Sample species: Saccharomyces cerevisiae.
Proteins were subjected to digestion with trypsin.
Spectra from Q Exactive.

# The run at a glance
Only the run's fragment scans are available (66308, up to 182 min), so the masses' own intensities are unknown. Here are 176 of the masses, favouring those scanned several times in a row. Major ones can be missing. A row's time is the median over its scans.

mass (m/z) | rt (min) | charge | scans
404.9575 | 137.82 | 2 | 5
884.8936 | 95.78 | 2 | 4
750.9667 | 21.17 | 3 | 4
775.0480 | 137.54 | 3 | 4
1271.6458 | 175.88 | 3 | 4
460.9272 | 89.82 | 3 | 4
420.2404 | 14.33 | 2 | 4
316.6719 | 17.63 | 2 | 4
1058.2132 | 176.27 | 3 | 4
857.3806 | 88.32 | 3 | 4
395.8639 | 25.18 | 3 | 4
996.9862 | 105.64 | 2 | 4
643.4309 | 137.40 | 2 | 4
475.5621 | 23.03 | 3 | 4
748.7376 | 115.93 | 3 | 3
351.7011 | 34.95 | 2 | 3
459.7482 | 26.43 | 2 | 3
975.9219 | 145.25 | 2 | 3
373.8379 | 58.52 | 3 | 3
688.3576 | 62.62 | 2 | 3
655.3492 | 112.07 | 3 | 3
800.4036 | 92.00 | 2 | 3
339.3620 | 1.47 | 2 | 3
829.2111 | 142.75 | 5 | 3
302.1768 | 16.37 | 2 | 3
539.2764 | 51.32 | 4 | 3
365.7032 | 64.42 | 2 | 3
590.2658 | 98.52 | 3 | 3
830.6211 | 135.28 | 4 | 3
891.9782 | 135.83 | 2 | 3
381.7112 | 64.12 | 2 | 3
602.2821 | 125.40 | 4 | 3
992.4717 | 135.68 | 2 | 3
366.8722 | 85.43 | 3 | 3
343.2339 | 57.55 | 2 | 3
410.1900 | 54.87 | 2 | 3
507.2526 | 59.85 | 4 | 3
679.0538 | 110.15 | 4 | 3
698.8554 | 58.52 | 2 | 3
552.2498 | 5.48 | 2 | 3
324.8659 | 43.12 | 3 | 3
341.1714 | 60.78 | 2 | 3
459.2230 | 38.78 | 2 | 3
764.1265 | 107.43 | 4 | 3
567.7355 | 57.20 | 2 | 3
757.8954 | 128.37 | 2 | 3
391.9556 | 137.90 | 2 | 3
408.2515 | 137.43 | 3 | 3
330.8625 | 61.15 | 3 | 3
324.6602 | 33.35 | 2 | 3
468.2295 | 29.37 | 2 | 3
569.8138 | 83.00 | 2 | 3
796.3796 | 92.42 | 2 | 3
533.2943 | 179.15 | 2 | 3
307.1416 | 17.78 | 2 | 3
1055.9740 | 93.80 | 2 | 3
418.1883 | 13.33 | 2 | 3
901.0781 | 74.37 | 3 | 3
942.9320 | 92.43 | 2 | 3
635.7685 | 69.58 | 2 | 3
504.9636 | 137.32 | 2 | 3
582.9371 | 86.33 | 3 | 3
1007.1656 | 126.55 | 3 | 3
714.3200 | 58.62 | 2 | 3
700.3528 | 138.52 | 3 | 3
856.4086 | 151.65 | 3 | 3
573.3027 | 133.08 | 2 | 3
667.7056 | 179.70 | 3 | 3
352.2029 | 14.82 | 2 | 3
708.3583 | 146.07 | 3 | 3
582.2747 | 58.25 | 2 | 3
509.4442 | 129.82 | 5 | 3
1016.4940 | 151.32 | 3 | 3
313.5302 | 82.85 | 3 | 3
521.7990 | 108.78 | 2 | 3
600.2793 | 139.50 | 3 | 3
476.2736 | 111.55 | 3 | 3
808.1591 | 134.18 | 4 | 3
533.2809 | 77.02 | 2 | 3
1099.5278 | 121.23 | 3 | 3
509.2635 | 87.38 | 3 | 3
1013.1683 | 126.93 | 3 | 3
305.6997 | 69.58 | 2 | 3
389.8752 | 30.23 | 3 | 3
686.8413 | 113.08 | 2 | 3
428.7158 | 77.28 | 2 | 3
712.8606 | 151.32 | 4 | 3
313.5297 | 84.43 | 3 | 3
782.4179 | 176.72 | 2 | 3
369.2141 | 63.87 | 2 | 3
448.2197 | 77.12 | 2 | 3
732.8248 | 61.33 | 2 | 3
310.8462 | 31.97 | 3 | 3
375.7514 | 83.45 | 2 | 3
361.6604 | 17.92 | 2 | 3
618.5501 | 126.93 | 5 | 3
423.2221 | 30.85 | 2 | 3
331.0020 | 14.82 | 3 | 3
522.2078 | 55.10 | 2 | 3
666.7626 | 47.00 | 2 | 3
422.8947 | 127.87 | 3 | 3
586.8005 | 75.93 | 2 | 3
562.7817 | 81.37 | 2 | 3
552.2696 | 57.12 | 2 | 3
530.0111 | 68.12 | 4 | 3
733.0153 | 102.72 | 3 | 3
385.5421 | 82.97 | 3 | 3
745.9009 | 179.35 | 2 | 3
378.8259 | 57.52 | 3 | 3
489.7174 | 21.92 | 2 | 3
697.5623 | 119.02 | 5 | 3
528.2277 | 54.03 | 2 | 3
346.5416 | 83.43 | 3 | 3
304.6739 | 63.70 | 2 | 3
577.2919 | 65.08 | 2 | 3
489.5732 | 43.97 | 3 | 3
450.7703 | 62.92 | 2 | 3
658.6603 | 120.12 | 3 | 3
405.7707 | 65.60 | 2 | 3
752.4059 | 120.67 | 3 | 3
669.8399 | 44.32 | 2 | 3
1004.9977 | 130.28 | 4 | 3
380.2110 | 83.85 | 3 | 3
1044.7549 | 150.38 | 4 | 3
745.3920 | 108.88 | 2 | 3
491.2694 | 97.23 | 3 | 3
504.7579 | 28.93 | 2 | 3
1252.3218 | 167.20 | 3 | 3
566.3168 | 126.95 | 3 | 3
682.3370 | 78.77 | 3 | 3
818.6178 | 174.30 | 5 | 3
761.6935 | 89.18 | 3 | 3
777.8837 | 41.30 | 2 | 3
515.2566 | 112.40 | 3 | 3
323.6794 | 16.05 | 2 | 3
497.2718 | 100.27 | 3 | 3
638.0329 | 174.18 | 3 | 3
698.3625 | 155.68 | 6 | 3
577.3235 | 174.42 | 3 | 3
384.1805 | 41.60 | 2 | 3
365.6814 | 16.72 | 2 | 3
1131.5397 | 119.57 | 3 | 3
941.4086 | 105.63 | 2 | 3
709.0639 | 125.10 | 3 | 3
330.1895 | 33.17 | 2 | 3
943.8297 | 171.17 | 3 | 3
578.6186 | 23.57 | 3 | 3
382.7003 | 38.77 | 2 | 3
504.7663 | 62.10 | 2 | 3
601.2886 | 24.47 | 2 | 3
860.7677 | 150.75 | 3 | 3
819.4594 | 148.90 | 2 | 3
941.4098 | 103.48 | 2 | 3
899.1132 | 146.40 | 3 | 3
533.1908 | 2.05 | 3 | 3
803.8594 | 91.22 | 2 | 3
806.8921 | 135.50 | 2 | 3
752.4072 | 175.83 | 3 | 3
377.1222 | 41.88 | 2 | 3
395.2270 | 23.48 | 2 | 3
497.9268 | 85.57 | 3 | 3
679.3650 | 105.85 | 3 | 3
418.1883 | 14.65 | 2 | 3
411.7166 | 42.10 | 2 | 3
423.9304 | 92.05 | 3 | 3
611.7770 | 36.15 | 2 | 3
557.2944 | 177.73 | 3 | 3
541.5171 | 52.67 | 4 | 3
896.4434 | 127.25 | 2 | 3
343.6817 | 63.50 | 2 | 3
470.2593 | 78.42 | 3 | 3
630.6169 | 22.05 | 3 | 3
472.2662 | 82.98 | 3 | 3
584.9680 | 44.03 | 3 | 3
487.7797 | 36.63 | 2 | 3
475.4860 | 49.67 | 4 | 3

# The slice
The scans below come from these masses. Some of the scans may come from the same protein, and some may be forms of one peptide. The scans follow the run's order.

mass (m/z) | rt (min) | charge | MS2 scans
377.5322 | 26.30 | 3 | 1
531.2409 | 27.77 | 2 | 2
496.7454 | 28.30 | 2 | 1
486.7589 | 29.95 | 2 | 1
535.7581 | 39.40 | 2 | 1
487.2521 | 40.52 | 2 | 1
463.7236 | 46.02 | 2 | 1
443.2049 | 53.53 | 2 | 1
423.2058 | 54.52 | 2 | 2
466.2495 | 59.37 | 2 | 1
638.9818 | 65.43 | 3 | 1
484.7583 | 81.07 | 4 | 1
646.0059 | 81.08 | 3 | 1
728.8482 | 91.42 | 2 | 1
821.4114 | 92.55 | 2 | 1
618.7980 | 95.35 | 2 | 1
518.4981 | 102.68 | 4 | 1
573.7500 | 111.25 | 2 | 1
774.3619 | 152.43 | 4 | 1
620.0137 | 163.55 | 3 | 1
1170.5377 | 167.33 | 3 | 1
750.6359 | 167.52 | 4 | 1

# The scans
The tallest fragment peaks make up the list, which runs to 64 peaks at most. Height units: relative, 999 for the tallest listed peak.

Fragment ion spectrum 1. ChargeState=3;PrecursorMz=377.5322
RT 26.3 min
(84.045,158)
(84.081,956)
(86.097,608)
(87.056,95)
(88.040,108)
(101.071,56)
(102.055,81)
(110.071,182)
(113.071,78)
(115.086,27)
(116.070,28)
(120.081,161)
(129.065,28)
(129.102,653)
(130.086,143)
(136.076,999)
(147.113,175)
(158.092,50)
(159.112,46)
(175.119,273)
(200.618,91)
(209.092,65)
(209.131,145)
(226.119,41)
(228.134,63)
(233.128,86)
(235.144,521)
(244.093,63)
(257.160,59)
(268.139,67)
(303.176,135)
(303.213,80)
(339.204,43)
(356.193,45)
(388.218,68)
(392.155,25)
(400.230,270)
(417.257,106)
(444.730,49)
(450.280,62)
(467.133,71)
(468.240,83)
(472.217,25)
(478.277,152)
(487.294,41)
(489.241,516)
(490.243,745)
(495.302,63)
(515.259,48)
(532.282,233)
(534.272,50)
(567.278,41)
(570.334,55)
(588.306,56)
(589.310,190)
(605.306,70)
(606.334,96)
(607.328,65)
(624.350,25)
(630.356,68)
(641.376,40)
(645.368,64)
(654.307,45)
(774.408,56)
Peaks accounted for: 84.045 [Imm-Q-NH3]; 86.097 [Imm-L/I]; 87.056 [a1+]; 101.071 [Imm-Q]; 110.071 [Imm-H]; 158.092 [y1-NH3+]; 175.119 [y1+]; 200.618 [y3++]; 257.160 [y4++]; 303.176 [y2+]; 400.230 [y3+]; 495.302 [y4-H2O+]; 570.334 [y5+]; 624.350 [y6-NH3+]; 641.376 [y6+]
Rank 1: NTHHAGLPQR
Estimated confidence: very strong
Other possibilities: nothing close
From: Serine/threonine-protein kinase PTK2/STK2 (PTK2, P47116)
Further peaks fit a co-eluting peptide: KLNEIDNKR (3+, m/z 377.22): 303.213 [y2+]; 417.257 [y3+]; 532.282 [y4+]; 645.368 [y5+]; 774.408 [y6+]

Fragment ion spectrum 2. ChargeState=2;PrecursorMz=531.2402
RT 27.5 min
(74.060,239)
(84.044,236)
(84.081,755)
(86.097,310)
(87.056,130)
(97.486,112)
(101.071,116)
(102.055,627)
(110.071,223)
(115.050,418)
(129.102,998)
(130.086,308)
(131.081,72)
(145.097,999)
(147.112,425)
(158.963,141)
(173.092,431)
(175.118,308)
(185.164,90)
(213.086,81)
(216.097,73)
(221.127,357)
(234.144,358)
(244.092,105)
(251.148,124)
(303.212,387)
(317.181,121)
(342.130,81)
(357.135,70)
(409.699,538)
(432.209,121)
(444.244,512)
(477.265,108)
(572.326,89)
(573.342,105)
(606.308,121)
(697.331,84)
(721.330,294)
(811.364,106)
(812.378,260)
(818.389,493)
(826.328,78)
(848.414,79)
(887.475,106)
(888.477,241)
Peaks accounted for: 84.044 [Imm-E-H2O]; 84.081 [Imm-K-NH3]; 87.056 [a2+]; 102.055 [Imm-E]; 115.050 [b2+]; 129.102 [y1-H2O+]; 130.086 [y1-NH3+]; 147.112 [y1+]; 216.097 [a3+]; 234.144 [y2+]; 244.092 [b3+]; 342.130 [internal EPD]; 409.699 [y8++]; 477.265 [y5+]; 606.308 [y6+]; 721.330 [y7+]; 818.389 [y8+]
Rank 1: GGEPDESGVSK
Estimated confidence: very strong
Other possibilities: nothing close
From: Nucleolar GTP-binding protein 2 (NOG2, P53742)

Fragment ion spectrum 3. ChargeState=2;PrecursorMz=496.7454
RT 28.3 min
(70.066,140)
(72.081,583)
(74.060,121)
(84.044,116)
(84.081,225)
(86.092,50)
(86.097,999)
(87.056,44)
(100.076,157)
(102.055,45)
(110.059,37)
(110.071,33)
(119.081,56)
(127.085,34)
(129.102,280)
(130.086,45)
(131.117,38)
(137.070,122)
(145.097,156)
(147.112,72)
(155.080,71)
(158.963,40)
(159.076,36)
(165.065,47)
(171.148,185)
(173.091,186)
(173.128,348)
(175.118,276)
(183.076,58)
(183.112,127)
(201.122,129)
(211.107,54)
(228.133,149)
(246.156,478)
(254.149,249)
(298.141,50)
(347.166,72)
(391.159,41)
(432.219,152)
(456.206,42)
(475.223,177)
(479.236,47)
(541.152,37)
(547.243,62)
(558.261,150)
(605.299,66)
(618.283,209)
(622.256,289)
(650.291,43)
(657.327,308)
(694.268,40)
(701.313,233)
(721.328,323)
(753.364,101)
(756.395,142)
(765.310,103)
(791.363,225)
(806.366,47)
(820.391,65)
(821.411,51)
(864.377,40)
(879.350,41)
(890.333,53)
Peaks accounted for: 72.081 [Imm-V]; 74.060 [Imm-T]; 84.044 [Imm-Q-NH3]; 145.097 [a2+]; 155.080 [b2-H2O+]; 173.091 [b2+]; 175.118 [y1+]; 254.149 [b3-H2O+]; 347.166 [y3+]; 475.223 [y4+]; 558.261 [y5-CH4SO+]; 622.256 [y5+]; 657.327 [y6-CH4SO+]; 721.328 [y6+]; 756.395 [y7-CH4SO+]; 820.391 [y7+]
Rank 1: ATVVM(+15.99)QGDR
Estimated confidence: very strong
Other possibilities: nothing close
From: Mitochondrial-processing peptidase subunit alpha (MAS2, P11914)

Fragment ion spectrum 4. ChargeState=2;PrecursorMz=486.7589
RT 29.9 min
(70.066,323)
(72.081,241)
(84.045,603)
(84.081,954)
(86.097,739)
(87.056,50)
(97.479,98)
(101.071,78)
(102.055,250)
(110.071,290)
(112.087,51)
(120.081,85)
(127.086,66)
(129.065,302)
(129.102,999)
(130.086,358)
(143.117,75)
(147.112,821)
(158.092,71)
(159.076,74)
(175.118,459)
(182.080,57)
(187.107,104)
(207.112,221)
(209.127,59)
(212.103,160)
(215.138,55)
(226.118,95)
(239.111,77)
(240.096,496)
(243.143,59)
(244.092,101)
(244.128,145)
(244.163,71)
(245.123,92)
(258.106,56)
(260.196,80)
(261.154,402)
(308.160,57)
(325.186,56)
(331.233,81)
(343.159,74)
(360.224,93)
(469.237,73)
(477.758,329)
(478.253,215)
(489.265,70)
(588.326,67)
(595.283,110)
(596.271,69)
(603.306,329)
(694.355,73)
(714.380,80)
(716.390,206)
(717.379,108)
Peaks accounted for: 72.081 [Imm-V]; 84.045 [Imm-E-H2O]; 84.081 [Imm-K-NH3]; 86.097 [Imm-L/I]; 87.056 [Imm-N]; 101.071 [a1+]; 102.055 [Imm-E]; 129.102 [y1-H2O+]; 130.086 [y1-NH3+]; 147.112 [y1+]; 239.111 [b2-H2O+]; 240.096 [b2-NH3+]; 243.143 [y2-H2O+]; 244.092 [internal NE]; 244.128 [y2-NH3+]; 261.154 [y2+]; 343.159 [internal NEV]; 360.224 [y3+]; 489.265 [y4+]; 595.283 [b5-H2O+]; 596.271 [b5-NH3+]; 603.306 [y5+]; 694.355 [b6-H2O+]; 716.390 [y6+]
Rank 1: QQINEVNK
Estimated confidence: very strong
Other possibilities: nothing close
From: Exocyst complex component SEC6 (SEC6, P32844)

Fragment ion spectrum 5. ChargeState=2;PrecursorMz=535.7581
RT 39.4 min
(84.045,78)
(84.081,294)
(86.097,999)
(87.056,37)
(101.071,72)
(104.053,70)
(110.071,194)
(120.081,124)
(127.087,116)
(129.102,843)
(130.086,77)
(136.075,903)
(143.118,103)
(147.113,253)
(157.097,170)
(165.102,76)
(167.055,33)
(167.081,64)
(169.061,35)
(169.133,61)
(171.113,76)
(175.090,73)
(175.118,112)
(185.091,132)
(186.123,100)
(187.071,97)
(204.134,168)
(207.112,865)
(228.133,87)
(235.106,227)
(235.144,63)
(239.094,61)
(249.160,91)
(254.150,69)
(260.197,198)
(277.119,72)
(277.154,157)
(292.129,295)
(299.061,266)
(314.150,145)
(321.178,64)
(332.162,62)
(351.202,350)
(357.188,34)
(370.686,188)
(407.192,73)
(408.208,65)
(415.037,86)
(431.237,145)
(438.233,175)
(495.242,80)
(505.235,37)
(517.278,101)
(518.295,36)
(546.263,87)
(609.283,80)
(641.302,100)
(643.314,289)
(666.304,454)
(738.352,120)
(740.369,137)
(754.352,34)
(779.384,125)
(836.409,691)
Peaks accounted for: 84.081 [Imm-K-NH3]; 86.097 [Imm-L/I]; 87.056 [Imm-N]; 129.102 [y1-H2O+]; 130.086 [y1-NH3+]; 136.075 [Imm-Y]; 143.118 [internal GL-CO]; 147.113 [y1+]; 171.113 [internal GL]; 207.112 [a2+]; 228.133 [internal GLG]; 235.106 [b2+]; 292.129 [b3+]; 321.178 [y3+]; 408.208 [y4+]; 495.242 [y5+]; 609.283 [y6+]; 666.304 [y7+]; 779.384 [y8+]; 836.409 [y9+]
Rank 1: AYGLGNSSSSK
Estimated confidence: very strong
Other possibilities: nothing close
From: Mitochondrial-processing peptidase subunit alpha (MAS2, P11914)

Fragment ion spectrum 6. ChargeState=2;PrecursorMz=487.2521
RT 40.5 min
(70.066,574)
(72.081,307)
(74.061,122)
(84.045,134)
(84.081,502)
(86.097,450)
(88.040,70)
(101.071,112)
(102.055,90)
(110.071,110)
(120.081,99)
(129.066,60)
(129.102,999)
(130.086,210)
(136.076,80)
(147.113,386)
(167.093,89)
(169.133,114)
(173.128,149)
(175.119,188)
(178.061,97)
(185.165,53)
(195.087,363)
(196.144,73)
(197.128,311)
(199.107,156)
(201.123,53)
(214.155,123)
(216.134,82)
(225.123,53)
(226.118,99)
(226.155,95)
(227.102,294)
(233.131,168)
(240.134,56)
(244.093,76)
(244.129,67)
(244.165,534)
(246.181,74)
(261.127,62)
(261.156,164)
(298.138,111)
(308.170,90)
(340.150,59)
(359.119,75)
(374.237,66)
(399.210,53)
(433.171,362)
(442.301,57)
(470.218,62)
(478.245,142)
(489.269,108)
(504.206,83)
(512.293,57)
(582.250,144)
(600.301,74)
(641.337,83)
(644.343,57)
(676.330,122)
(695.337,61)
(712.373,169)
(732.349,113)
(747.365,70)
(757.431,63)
Peaks accounted for: 84.045 [Imm-Q-NH3]; 84.081 [Imm-K-NH3]; 86.097 [Imm-L/I]; 88.040 [Imm-D]; 101.071 [a1+]; 129.102 [y1-H2O+]; 130.086 [y1-NH3+]; 147.113 [y1+]; 214.155 [a2+]; 225.123 [b2-NH3+]; 244.129 [y2-NH3+]; 261.156 [y2+]; 340.150 [b3-NH3+]; 359.119 [internal DQD]; 374.237 [y3+]; 478.245 [precursor-H2O++]; 489.269 [y4+]; 582.250 [b5-H2O+]; 600.301 [y5-NH3+]; 695.337 [b6-H2O+]; 732.349 [y6+]
Rank 1: QLDQDLNK
Estimated confidence: very strong
Other possibilities: nothing close
From: Transcription elongation factor SPT5 (SPT5, P27692)

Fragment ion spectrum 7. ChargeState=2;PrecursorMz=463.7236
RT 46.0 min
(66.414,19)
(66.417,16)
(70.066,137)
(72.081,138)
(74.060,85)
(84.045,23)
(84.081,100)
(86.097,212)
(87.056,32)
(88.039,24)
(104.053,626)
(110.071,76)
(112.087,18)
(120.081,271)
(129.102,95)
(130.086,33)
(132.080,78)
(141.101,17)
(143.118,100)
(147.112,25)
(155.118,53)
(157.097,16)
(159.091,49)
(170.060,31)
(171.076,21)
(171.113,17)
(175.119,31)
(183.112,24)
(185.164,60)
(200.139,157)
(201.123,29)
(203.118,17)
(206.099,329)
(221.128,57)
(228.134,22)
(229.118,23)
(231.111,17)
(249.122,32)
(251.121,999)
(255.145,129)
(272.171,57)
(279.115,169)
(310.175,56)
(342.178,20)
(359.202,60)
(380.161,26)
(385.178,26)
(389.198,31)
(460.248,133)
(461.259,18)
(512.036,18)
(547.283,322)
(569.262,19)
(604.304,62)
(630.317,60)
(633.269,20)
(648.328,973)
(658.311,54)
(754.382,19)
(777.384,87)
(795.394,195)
Peaks accounted for: 70.066 [Imm-P]; 74.060 [Imm-T]; 104.053 [Imm-M]; 112.087 [Imm-R-NH3]; 120.081 [Imm-F]; 175.119 [y1+]; 221.128 [internal FT-CO]; 231.111 [internal FT-H2O]; 249.122 [internal FT]; 251.121 [a2+]; 255.145 [y2-NH3+]; 272.171 [y2+]; 279.115 [b2+]; 342.178 [y3-NH3+]; 359.202 [y3+]; 380.161 [b3+]; 389.198 [y7-H2O++]; 460.248 [y4+]; 547.283 [y5+]; 630.317 [y6-H2O+]; 648.328 [y6+]; 777.384 [y7-H2O+]; 795.394 [y7+]
Rank 1: MFTSTSPR
Estimated confidence: very strong
Other possibilities: nothing close
From: Dicarboxylic amino acid permease (DIP5, P53388)

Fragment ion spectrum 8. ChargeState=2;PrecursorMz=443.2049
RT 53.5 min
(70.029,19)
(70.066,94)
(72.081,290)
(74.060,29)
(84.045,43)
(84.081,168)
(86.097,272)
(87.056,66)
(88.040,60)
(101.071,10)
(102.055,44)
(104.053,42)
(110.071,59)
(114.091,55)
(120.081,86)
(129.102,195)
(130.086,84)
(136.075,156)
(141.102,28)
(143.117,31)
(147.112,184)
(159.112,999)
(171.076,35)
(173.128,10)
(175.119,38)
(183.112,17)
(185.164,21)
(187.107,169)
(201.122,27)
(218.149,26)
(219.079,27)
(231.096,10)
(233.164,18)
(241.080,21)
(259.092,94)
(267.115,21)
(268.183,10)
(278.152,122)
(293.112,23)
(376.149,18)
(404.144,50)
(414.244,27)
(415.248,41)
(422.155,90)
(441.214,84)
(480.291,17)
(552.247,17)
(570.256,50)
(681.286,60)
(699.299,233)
Peaks accounted for: 72.081 [Imm-V]; 84.045 [Imm-E-H2O]; 84.081 [Imm-K-NH3]; 102.055 [Imm-E]; 104.053 [Imm-M]; 129.102 [y1-H2O+]; 130.086 [y1-NH3+]; 136.075 [Imm-Y]; 147.112 [y1+]; 159.112 [a2+]; 187.107 [b2+]; 231.096 [internal EE-CO]; 241.080 [internal EE-H2O]; 259.092 [internal EE]; 278.152 [y2+]; 293.112 [internal EY]; 404.144 [internal EEY-H2O]; 422.155 [internal EEY]; 441.214 [y3+]; 552.247 [y4-H2O+]; 570.256 [y4+]; 681.286 [y5-H2O+]; 699.299 [y5+]
Rank 1: SVEEYMK
Estimated confidence: very strong
Other possibilities: nothing close
From: Nucleolar GTP-binding protein 2 (NOG2, P53742)

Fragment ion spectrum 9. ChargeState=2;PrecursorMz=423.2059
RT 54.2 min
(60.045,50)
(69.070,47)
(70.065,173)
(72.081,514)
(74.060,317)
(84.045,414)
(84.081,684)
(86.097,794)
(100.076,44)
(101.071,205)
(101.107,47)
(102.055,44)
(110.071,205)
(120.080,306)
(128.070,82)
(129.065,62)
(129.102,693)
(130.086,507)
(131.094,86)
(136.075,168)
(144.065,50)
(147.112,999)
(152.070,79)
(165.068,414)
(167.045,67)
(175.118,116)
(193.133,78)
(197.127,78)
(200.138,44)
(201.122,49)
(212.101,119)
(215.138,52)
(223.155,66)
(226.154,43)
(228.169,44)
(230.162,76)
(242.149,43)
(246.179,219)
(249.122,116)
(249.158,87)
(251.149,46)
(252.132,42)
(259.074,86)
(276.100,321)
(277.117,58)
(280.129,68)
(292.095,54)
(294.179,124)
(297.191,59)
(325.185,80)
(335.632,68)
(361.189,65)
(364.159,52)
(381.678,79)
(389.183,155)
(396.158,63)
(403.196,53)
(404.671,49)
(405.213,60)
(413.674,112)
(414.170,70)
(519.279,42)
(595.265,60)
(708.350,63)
Peaks accounted for: none made
Rank 1: no peptide assigned

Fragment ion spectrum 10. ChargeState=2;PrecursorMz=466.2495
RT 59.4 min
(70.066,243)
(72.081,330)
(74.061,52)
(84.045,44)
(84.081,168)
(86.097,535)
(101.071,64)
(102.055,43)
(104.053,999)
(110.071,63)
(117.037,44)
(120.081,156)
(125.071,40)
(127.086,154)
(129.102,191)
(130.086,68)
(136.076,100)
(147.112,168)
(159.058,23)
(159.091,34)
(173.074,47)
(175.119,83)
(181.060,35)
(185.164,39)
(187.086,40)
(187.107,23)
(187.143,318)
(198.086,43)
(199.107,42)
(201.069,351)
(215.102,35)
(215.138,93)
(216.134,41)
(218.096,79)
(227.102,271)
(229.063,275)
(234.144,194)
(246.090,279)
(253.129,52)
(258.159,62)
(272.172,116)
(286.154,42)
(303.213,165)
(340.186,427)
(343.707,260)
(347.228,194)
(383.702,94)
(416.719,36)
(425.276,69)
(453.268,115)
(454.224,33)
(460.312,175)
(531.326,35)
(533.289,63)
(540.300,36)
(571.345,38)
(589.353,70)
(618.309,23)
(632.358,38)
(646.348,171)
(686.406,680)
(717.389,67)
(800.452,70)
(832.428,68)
Peaks accounted for: 70.066 [Imm-P]; 84.045 [Imm-E-H2O]; 84.081 [Imm-K-NH3]; 86.097 [Imm-L/I]; 102.055 [Imm-E]; 104.053 [Imm-M]; 129.102 [y1-H2O+]; 130.086 [y1-NH3+]; 147.112 [y1+]; 199.107 [internal PE-CO]; 216.134 [y2-H2O+]; 218.096 [a2+]; 227.102 [internal PE]; 229.063 [b2-NH3+]; 234.144 [y2+]; 246.090 [b2+]; 340.186 [internal PEI]; 343.707 [y6++]; 347.228 [y3+]; 453.268 [internal PEII]; 460.312 [y4+]; 540.300 [internal PEIIS]; 571.345 [y5-H2O+]; 589.353 [y5+]; 686.406 [y6+]; 800.452 [y7+]
Rank 1: MNPEIISK
Estimated confidence: very strong
Other possibilities: nothing close
From: Transcription elongation factor SPT5 (SPT5, P27692)

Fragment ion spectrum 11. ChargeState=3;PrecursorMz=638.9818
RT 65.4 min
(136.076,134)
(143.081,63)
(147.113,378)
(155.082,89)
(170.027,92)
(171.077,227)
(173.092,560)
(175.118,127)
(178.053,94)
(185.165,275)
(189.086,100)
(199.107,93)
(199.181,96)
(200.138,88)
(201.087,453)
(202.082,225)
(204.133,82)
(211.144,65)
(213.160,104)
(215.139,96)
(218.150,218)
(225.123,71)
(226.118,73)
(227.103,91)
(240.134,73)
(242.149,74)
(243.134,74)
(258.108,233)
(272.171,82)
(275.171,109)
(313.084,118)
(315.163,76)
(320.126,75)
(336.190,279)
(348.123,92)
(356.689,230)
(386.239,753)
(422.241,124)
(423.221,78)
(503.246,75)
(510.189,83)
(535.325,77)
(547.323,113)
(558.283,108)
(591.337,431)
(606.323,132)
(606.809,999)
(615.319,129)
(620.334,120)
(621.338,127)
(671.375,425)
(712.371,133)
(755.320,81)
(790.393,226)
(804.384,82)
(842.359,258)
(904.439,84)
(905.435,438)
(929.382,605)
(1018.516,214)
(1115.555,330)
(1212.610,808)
Peaks accounted for: 147.113 [y1+]; 173.092 [a2+]; 200.138 [y2-H2O+]; 201.087 [b2+]; 218.150 [y2+]; 422.241 [internal NIPP]; 423.221 [internal PPLD]; 558.283 [y10++]; 606.809 [y11++]; 790.393 [y7+]; 1115.555 [y10+]; 1212.610 [y11+]
Rank 1: AESTSNIPPLDGEEKEAK
Estimated confidence: strong
Other possibilities: nothing close
From: Transcription elongation factor SPT5 (SPT5, P27692)

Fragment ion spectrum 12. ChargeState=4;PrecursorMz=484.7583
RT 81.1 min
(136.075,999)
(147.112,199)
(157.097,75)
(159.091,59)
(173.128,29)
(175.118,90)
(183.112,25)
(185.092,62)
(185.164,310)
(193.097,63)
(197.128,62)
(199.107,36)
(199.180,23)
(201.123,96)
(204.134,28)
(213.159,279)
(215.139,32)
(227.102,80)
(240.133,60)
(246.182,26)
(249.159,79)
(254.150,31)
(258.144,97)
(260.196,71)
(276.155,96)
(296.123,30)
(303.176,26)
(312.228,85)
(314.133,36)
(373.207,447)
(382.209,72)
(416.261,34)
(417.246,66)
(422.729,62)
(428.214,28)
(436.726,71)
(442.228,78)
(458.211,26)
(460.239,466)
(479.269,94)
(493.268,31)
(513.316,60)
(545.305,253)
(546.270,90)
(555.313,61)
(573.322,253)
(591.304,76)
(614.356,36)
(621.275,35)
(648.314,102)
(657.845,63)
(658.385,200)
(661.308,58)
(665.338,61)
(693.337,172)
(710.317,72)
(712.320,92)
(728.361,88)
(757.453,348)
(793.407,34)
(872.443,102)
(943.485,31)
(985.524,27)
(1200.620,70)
Peaks accounted for: 136.075 [Imm-Y]; 147.112 [y1+]; 157.097 [internal SP-CO]; 173.128 [internal LS-CO]; 183.112 [internal LS-H2O]; 185.092 [internal SP]; 199.107 [internal PE-CO]; 201.123 [internal LS]; 227.102 [internal PE]; 258.144 [y2-H2O+]; 276.155 [y2+]; 296.123 [internal SPE-H2O]; 314.133 [internal SPE]; 373.207 [y3+]; 428.214 [b8-NH3++]; 436.726 [b8++]; 442.228 [y4-H2O+]; 460.239 [y4+]; 493.268 [b9++]; 555.313 [y5-H2O+]; 573.322 [y5+]; 793.407 [y7+]; 872.443 [b8+]; 985.524 [b9+]; 1200.620 [b12+]
Rank 1: KGSKEDNLIASGYLSPEK
Estimated confidence: very strong
Other possibilities: nothing close
From: L-asparaginase 1 (ASP1, P38986)

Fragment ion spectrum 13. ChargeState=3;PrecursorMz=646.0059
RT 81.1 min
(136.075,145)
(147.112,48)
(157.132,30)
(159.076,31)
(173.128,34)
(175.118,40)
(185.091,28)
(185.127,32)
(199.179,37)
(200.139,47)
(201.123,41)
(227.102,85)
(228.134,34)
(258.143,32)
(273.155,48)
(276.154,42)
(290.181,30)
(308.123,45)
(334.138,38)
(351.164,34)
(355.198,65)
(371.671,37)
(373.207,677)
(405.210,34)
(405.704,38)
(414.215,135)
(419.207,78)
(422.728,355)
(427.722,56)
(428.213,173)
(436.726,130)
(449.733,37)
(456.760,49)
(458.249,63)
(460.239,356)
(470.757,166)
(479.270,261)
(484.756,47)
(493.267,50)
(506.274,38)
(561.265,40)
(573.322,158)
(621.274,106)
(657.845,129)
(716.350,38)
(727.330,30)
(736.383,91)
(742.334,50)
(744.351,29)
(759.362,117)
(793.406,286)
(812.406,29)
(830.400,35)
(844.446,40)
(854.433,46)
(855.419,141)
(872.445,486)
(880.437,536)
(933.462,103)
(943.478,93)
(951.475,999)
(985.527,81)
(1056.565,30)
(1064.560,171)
Same neutral mass as scan 12, in a different charge state and at about the same time. Shared peaks include that scan's b9+, b9++, y1+, y2+, y3+, y4+, y5+ and y7+.
Peaks accounted for: 136.075 [Imm-Y]; 147.112 [y1+]; 157.132 [internal IA-CO]; 159.076 [internal AS]; 173.128 [internal LS-CO]; 185.091 [internal SP]; 185.127 [internal IA]; 200.139 [internal NL-CO]; 201.123 [internal LS]; 227.102 [internal PE]; 228.134 [internal NL]; 258.143 [y2-H2O+]; 273.155 [b3+]; 276.154 [y2+]; 308.123 [internal SGY]; 355.198 [y3-H2O+]; 371.671 [b7-NH3++]; 373.207 [y3+]; 427.722 [b8-H2O++]; 428.213 [b8-NH3++]; 436.726 [b8++]; 460.239 [y4+]; 484.756 [b9-NH3++]; 493.267 [b9++]; 573.322 [y5+]; 736.383 [y6+]; 742.334 [b7-NH3+]; 759.362 [b7+]; 793.406 [y7+]; 844.446 [a8+]; 854.433 [b8-H2O+]; 855.419 [b8-NH3+]; 872.445 [b8+]; 880.437 [y8+]; 933.462 [y9-H2O+]; 951.475 [y9+]; 985.527 [b9+]; 1056.565 [b10+]; 1064.560 [y10+]
Rank 1: KGSKEDNLIASGYLSPEK
Estimated confidence: very strong
Other possibilities: nothing close
From: L-asparaginase 1 (ASP1, P38986)

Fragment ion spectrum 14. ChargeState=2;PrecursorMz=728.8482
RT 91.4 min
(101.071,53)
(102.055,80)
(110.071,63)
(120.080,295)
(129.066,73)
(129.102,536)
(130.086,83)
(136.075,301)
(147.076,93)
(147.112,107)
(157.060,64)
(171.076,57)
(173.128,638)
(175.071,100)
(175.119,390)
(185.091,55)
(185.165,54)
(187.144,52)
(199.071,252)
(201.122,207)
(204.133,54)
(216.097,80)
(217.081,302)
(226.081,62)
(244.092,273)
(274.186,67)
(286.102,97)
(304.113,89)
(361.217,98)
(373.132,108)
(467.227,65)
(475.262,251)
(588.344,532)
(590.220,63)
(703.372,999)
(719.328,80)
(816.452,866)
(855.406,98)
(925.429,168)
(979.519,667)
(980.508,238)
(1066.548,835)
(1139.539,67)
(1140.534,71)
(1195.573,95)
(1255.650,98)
Peaks accounted for: 102.055 [Imm-E]; 136.075 [Imm-Y]; 147.076 [a2+]; 157.060 [b2-H2O+]; 175.071 [b2+]; 175.119 [y1+]; 199.071 [internal SE-H2O]; 217.081 [internal SE]; 244.092 [b3-H2O+]; 274.186 [y2+]; 286.102 [internal SSE-H2O]; 304.113 [internal SSE]; 361.217 [y3+]; 373.132 [b4-H2O+]; 475.262 [y4+]; 588.344 [y5+]; 703.372 [y6+]; 816.452 [y7+]; 979.519 [y8+]; 1066.548 [y9+]
Rank 1: SSSESYIDLNSVR
Estimated confidence: very strong
Other possibilities: nothing close
From: MAP kinase kinase MKK1/SSP32 (MKK1, P32490)

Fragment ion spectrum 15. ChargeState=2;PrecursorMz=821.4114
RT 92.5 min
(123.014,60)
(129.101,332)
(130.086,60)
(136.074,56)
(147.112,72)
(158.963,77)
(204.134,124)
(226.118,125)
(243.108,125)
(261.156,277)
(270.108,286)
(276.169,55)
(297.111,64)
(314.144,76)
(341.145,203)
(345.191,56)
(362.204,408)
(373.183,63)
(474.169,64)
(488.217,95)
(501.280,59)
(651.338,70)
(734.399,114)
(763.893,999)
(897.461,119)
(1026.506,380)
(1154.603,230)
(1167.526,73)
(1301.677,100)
Peaks accounted for: 129.101 [y1-H2O+]; 130.086 [y1-NH3+]; 136.074 [Imm-Y]; 147.112 [y1+]; 204.134 [y2+]; 226.118 [internal PGA]; 261.156 [y3+]; 270.108 [b3+]; 276.169 [internal FK]; 341.145 [b4+]; 362.204 [y4+]; 373.183 [internal PGAF]; 488.217 [b5+]; 501.280 [internal PGAFK]; 651.338 [y12++]; 734.399 [y8+]; 763.893 [y15++]; 897.461 [y9+]; 1026.506 [y10+]; 1154.603 [y11+]; 1167.526 [b11+]; 1301.677 [y12+]
Rank 1: DPGAFKEYSTAITGGK
Estimated confidence: very strong
Other possibilities: nothing close
From: Dicarboxylic amino acid permease (DIP5, P53388)

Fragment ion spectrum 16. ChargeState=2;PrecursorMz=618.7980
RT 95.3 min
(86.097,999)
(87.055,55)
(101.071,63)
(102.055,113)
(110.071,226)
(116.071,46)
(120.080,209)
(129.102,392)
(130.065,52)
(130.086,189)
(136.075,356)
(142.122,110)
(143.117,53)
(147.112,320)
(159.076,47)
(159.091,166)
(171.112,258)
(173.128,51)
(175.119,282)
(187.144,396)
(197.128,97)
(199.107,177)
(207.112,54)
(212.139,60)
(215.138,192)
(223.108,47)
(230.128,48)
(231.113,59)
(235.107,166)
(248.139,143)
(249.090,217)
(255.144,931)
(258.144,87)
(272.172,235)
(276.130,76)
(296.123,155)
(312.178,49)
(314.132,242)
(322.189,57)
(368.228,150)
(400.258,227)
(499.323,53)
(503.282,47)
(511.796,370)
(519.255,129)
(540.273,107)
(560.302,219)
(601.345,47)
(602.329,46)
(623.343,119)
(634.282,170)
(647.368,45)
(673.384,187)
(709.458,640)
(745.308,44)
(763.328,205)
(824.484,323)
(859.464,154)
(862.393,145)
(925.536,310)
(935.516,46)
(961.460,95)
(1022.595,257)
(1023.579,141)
Peaks accounted for: 86.097 [Imm-L/I]; 87.055 [Imm-N]; 102.055 [Imm-E]; 129.102 [y1-H2O+]; 130.086 [y1-NH3+]; 147.112 [y1+]; 159.091 [Imm-W]; 249.090 [b2+]; 258.144 [y2-H2O+]; 314.132 [b3-CH4SO+]; 503.282 [y4+]; 560.302 [y5+]; 673.384 [y6+]; 859.464 [y7+]
Rank 1: M(+15.99)TEWIGNLEK
Estimated confidence: very strong
Other possibilities: nothing close
From: Exocyst complex component SEC6 (SEC6, P32844)

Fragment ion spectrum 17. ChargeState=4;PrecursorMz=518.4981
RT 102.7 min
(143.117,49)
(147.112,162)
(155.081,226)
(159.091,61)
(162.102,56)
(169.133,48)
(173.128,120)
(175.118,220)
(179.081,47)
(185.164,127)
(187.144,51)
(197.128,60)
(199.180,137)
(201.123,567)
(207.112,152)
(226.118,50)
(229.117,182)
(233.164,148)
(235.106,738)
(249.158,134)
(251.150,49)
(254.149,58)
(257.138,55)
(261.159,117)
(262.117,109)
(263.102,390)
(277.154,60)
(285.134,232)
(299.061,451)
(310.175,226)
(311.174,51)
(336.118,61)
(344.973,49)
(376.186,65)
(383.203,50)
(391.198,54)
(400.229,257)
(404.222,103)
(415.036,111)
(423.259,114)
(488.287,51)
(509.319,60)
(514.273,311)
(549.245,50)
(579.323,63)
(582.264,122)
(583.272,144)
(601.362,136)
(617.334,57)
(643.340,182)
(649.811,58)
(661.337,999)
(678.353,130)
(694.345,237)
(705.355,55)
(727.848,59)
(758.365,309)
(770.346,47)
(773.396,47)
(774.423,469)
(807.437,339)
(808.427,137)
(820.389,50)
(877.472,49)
Peaks accounted for: 147.112 [y1+]; 257.138 [a2+]; 285.134 [b2+]; 310.175 [y2+]; 423.259 [y3+]; 549.245 [b4+]; 643.340 [y5+]; 758.365 [y6+]
Rank 1: HFTYKNEDYIDGYLYK selected as M+2
Estimated confidence: strong
Other possibilities: nothing close
From: Transcription elongation factor SPT5 (SPT5, P27692)

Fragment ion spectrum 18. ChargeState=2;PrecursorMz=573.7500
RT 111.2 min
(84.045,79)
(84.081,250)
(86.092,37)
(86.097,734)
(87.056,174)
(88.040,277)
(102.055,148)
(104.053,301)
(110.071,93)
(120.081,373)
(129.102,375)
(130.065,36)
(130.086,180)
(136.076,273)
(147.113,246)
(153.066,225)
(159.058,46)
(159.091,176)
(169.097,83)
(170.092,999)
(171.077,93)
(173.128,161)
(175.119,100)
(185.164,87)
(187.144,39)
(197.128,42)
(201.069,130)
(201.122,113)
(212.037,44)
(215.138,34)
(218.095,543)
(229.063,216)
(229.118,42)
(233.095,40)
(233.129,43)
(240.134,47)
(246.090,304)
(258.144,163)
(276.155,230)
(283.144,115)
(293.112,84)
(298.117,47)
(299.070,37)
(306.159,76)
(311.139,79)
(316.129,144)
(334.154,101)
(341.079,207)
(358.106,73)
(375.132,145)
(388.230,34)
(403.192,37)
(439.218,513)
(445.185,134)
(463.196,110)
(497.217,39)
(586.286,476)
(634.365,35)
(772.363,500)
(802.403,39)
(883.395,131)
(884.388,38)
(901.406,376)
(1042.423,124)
Peaks accounted for: 84.045 [Imm-E-H2O]; 84.081 [Imm-K-NH3]; 87.056 [a1+]; 102.055 [Imm-E]; 104.053 [Imm-M]; 120.081 [Imm-F]; 129.102 [y1-H2O+]; 130.086 [y1-NH3+]; 136.076 [Imm-Y]; 147.113 [y1+]; 159.091 [Imm-W]; 218.095 [a2+]; 229.063 [b2-NH3+]; 246.090 [b2+]; 258.144 [y2-H2O+]; 276.155 [y2+]; 283.144 [internal FY-CO]; 293.112 [internal YE]; 298.117 [internal EW-H2O]; 306.159 [internal WF-CO]; 311.139 [internal FY]; 316.129 [internal EW]; 334.154 [internal WF]; 358.106 [b3-NH3+]; 375.132 [b3+]; 439.218 [y3+]; 445.185 [internal EWF-H2O]; 463.196 [internal EWF]; 497.217 [internal WFY]; 586.286 [y4+]; 772.363 [y5+]; 883.395 [y6-H2O+]; 884.388 [y6-NH3+]; 901.406 [y6+]
Rank 1: NMEWFYEK
Estimated confidence: very strong
Other possibilities: nothing close
From: Dicarboxylic amino acid permease (DIP5, P53388)

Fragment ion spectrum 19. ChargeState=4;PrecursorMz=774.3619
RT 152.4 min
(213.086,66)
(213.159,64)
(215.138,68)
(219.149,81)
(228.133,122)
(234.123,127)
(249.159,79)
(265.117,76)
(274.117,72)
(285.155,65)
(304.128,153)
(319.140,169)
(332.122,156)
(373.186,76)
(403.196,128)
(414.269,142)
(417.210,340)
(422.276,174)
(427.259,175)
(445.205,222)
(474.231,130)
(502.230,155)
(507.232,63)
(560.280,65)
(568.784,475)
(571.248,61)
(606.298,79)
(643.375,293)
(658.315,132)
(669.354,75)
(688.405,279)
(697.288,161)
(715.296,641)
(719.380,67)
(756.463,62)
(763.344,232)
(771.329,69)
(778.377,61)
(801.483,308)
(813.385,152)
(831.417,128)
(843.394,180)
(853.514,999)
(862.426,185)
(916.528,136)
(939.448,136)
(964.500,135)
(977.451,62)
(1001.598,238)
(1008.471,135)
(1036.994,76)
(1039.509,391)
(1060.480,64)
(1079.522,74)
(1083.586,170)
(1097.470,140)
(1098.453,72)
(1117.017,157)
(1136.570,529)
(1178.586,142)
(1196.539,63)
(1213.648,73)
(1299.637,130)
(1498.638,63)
Peaks accounted for: 285.155 [internal LGN]; 304.128 [a3+]; 319.140 [internal GNF]; 332.122 [b3+]; 417.210 [a4+]; 422.276 [internal PPVK]; 445.205 [b4+]; 474.231 [a5+]; 502.230 [b5+]; 560.280 [y10-NH3++]; 568.784 [y10++]; 715.296 [y6+]; 763.344 [b7+]; 813.385 [y13++]; 843.394 [y7+]; 862.426 [b8+]; 1039.509 [y9+]; 1117.017 [y18++]; 1136.570 [y10+]; 1299.637 [y11+]
Rank 1: (-17.03)-QGYLGNFVNNEIHYYYPPVKPQGC(+45.99)HK
Estimated confidence: strong
Other possibilities: nothing close
From: L-asparaginase 1 (ASP1, P38986)

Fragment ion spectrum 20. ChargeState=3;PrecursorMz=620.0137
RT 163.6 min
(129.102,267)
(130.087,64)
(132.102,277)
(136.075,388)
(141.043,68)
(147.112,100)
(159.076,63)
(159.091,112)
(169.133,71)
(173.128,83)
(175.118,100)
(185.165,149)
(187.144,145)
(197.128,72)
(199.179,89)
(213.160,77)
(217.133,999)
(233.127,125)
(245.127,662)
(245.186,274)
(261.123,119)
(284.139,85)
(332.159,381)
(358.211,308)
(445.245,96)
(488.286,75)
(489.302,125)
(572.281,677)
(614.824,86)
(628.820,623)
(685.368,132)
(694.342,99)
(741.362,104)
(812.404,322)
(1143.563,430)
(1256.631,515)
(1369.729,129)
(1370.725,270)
Peaks accounted for: 132.102 [y1+]; 136.075 [Imm-Y]; 217.133 [internal PF-CO]; 233.127 [internal PY-CO]; 245.127 [internal PF]; 245.186 [y2+]; 261.123 [internal PY]; 332.159 [internal APY]; 358.211 [internal IPF]; 445.245 [internal PYAI]; 489.302 [y4+]; 572.281 [b10++]; 628.820 [b11++]; 685.368 [b12++]; 741.362 [b6+]; 812.404 [b7+]; 1143.563 [b10+]; 1256.631 [b11+]; 1369.729 [b12+]
Rank 1: FKDNHVAPYAIIPFII
Estimated confidence: strong
Other possibilities: nothing close
From: Polyprenal reductase (DFG10, P40526)

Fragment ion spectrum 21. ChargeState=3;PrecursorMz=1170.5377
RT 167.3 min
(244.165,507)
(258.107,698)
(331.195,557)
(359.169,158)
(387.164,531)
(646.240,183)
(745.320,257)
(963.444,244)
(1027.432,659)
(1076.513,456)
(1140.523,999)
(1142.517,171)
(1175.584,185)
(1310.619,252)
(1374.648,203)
Peaks accounted for: 244.165 [y2+]; 258.107 [b2+]; 331.195 [y3+]; 387.164 [b3-H2O+]; 646.240 [b6-H2O+]; 1027.432 [y9+]; 1076.513 [y10-CH4SO+]; 1140.523 [y10+]; 1175.584 [y11-CH4SO+]; 1310.619 [y12+]
Rank 1: EQFSDGVGYSWIDGLKDTAEAVISDEM(+15.99)FASPK selected as M+1
Estimated confidence: weak
Other possibilities: nothing close
From: Asparagine synthetase [glutamine-hydrolyzing] 1 (ASN1, P49089), if the peptide is right

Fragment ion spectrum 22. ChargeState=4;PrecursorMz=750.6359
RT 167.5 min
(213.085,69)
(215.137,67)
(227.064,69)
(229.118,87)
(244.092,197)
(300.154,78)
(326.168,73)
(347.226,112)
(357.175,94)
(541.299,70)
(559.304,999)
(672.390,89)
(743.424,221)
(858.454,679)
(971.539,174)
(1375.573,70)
Peaks accounted for: 213.085 [internal PD]; 215.137 [internal LT]; 229.118 [internal ID]; 244.092 [internal QD]; 300.154 [b3+]; 326.168 [internal IPD]; 347.226 [y3+]; 357.175 [internal IQD]; 541.299 [y5-H2O+]; 559.304 [y5+]; 672.390 [y6+]; 743.424 [y7+]; 858.454 [y8+]; 971.539 [y9+]
Rank 1: AIDSSQTAGYHVDLTIQDLLDAIPDISK
Estimated confidence: strong
Other possibilities: nothing close
From: L-asparaginase 1 (ASP1, P38986)

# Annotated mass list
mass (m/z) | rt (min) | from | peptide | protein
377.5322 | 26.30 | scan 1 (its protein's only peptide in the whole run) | NTHHAGLPQR | PTK2 (rests on one peptide)
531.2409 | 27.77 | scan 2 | GGEPDESGVSK | NOG2
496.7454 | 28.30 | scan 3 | ATVVM(+15.99)QGDR | MAS2
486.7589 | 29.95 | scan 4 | QQINEVNK | SEC6
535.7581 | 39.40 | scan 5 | AYGLGNSSSSK | MAS2
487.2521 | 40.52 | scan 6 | QLDQDLNK | SPT5
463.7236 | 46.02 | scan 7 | MFTSTSPR | DIP5
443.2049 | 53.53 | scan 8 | SVEEYMK | NOG2
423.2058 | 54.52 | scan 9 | not assigned | -
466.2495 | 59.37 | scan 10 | MNPEIISK | SPT5
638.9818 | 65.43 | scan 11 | AESTSNIPPLDGEEKEAK | SPT5
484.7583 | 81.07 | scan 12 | KGSKEDNLIASGYLSPEK | ASP1
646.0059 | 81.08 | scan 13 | KGSKEDNLIASGYLSPEK | ASP1
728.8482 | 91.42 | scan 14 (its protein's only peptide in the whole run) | SSSESYIDLNSVR | MKK1 (rests on one peptide)
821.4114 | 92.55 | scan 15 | DPGAFKEYSTAITGGK | DIP5
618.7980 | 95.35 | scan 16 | M(+15.99)TEWIGNLEK | SEC6
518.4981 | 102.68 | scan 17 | HFTYKNEDYIDGYLYK selected as M+2 | SPT5
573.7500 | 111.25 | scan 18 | NMEWFYEK | DIP5
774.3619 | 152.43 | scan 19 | (-17.03)-QGYLGNFVNNEIHYYYPPVKPQGC(+45.99)HK | ASP1
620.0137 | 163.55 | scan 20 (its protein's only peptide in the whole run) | FKDNHVAPYAIIPFII | DFG10 (rests on one peptide)
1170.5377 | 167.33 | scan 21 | EQFSDGVGYSWIDGLKDTAEAVISDEM(+15.99)FASPK selected as M+1 (uncertain) | ASN1, if the peptide is right
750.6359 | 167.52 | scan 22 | AIDSSQTAGYHVDLTIQDLLDAIPDISK | ASP1

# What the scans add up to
- Scans 2 and 8: 2 peptides of Nucleolar GTP-binding protein 2 (NOG2, P53742). These scans cover residues 241-247 and 441-451 of its 486 residues.
- Scans 3 and 5: 2 peptides of Mitochondrial-processing peptidase subunit alpha (MAS2, P11914). These scans cover residues 442-450 and 462-472 of its 482 residues.
- Scans 4 and 16: 2 peptides of Exocyst complex component SEC6 (SEC6, P32844). These scans cover residues 70-77 and 430-439 of its 805 residues.
- Scans 6, 10, 11 and 17: 4 peptides of Transcription elongation factor SPT5 (SPT5, P27692). These scans cover residues 55-72, 232-239, 471-486 and 771-778 of its 1063 residues.
- Scans 7, 15 and 18: 3 peptides of Dicarboxylic amino acid permease (DIP5, P53388). These scans cover residues 8-15, 265-280 and 595-602 of its 608 residues.
- Scans 12, 13, 19 and 22: 3 peptides of L-asparaginase 1 (ASP1, P38986). These scans cover residues 69-96, 228-253 and 336-353 of its 381 residues.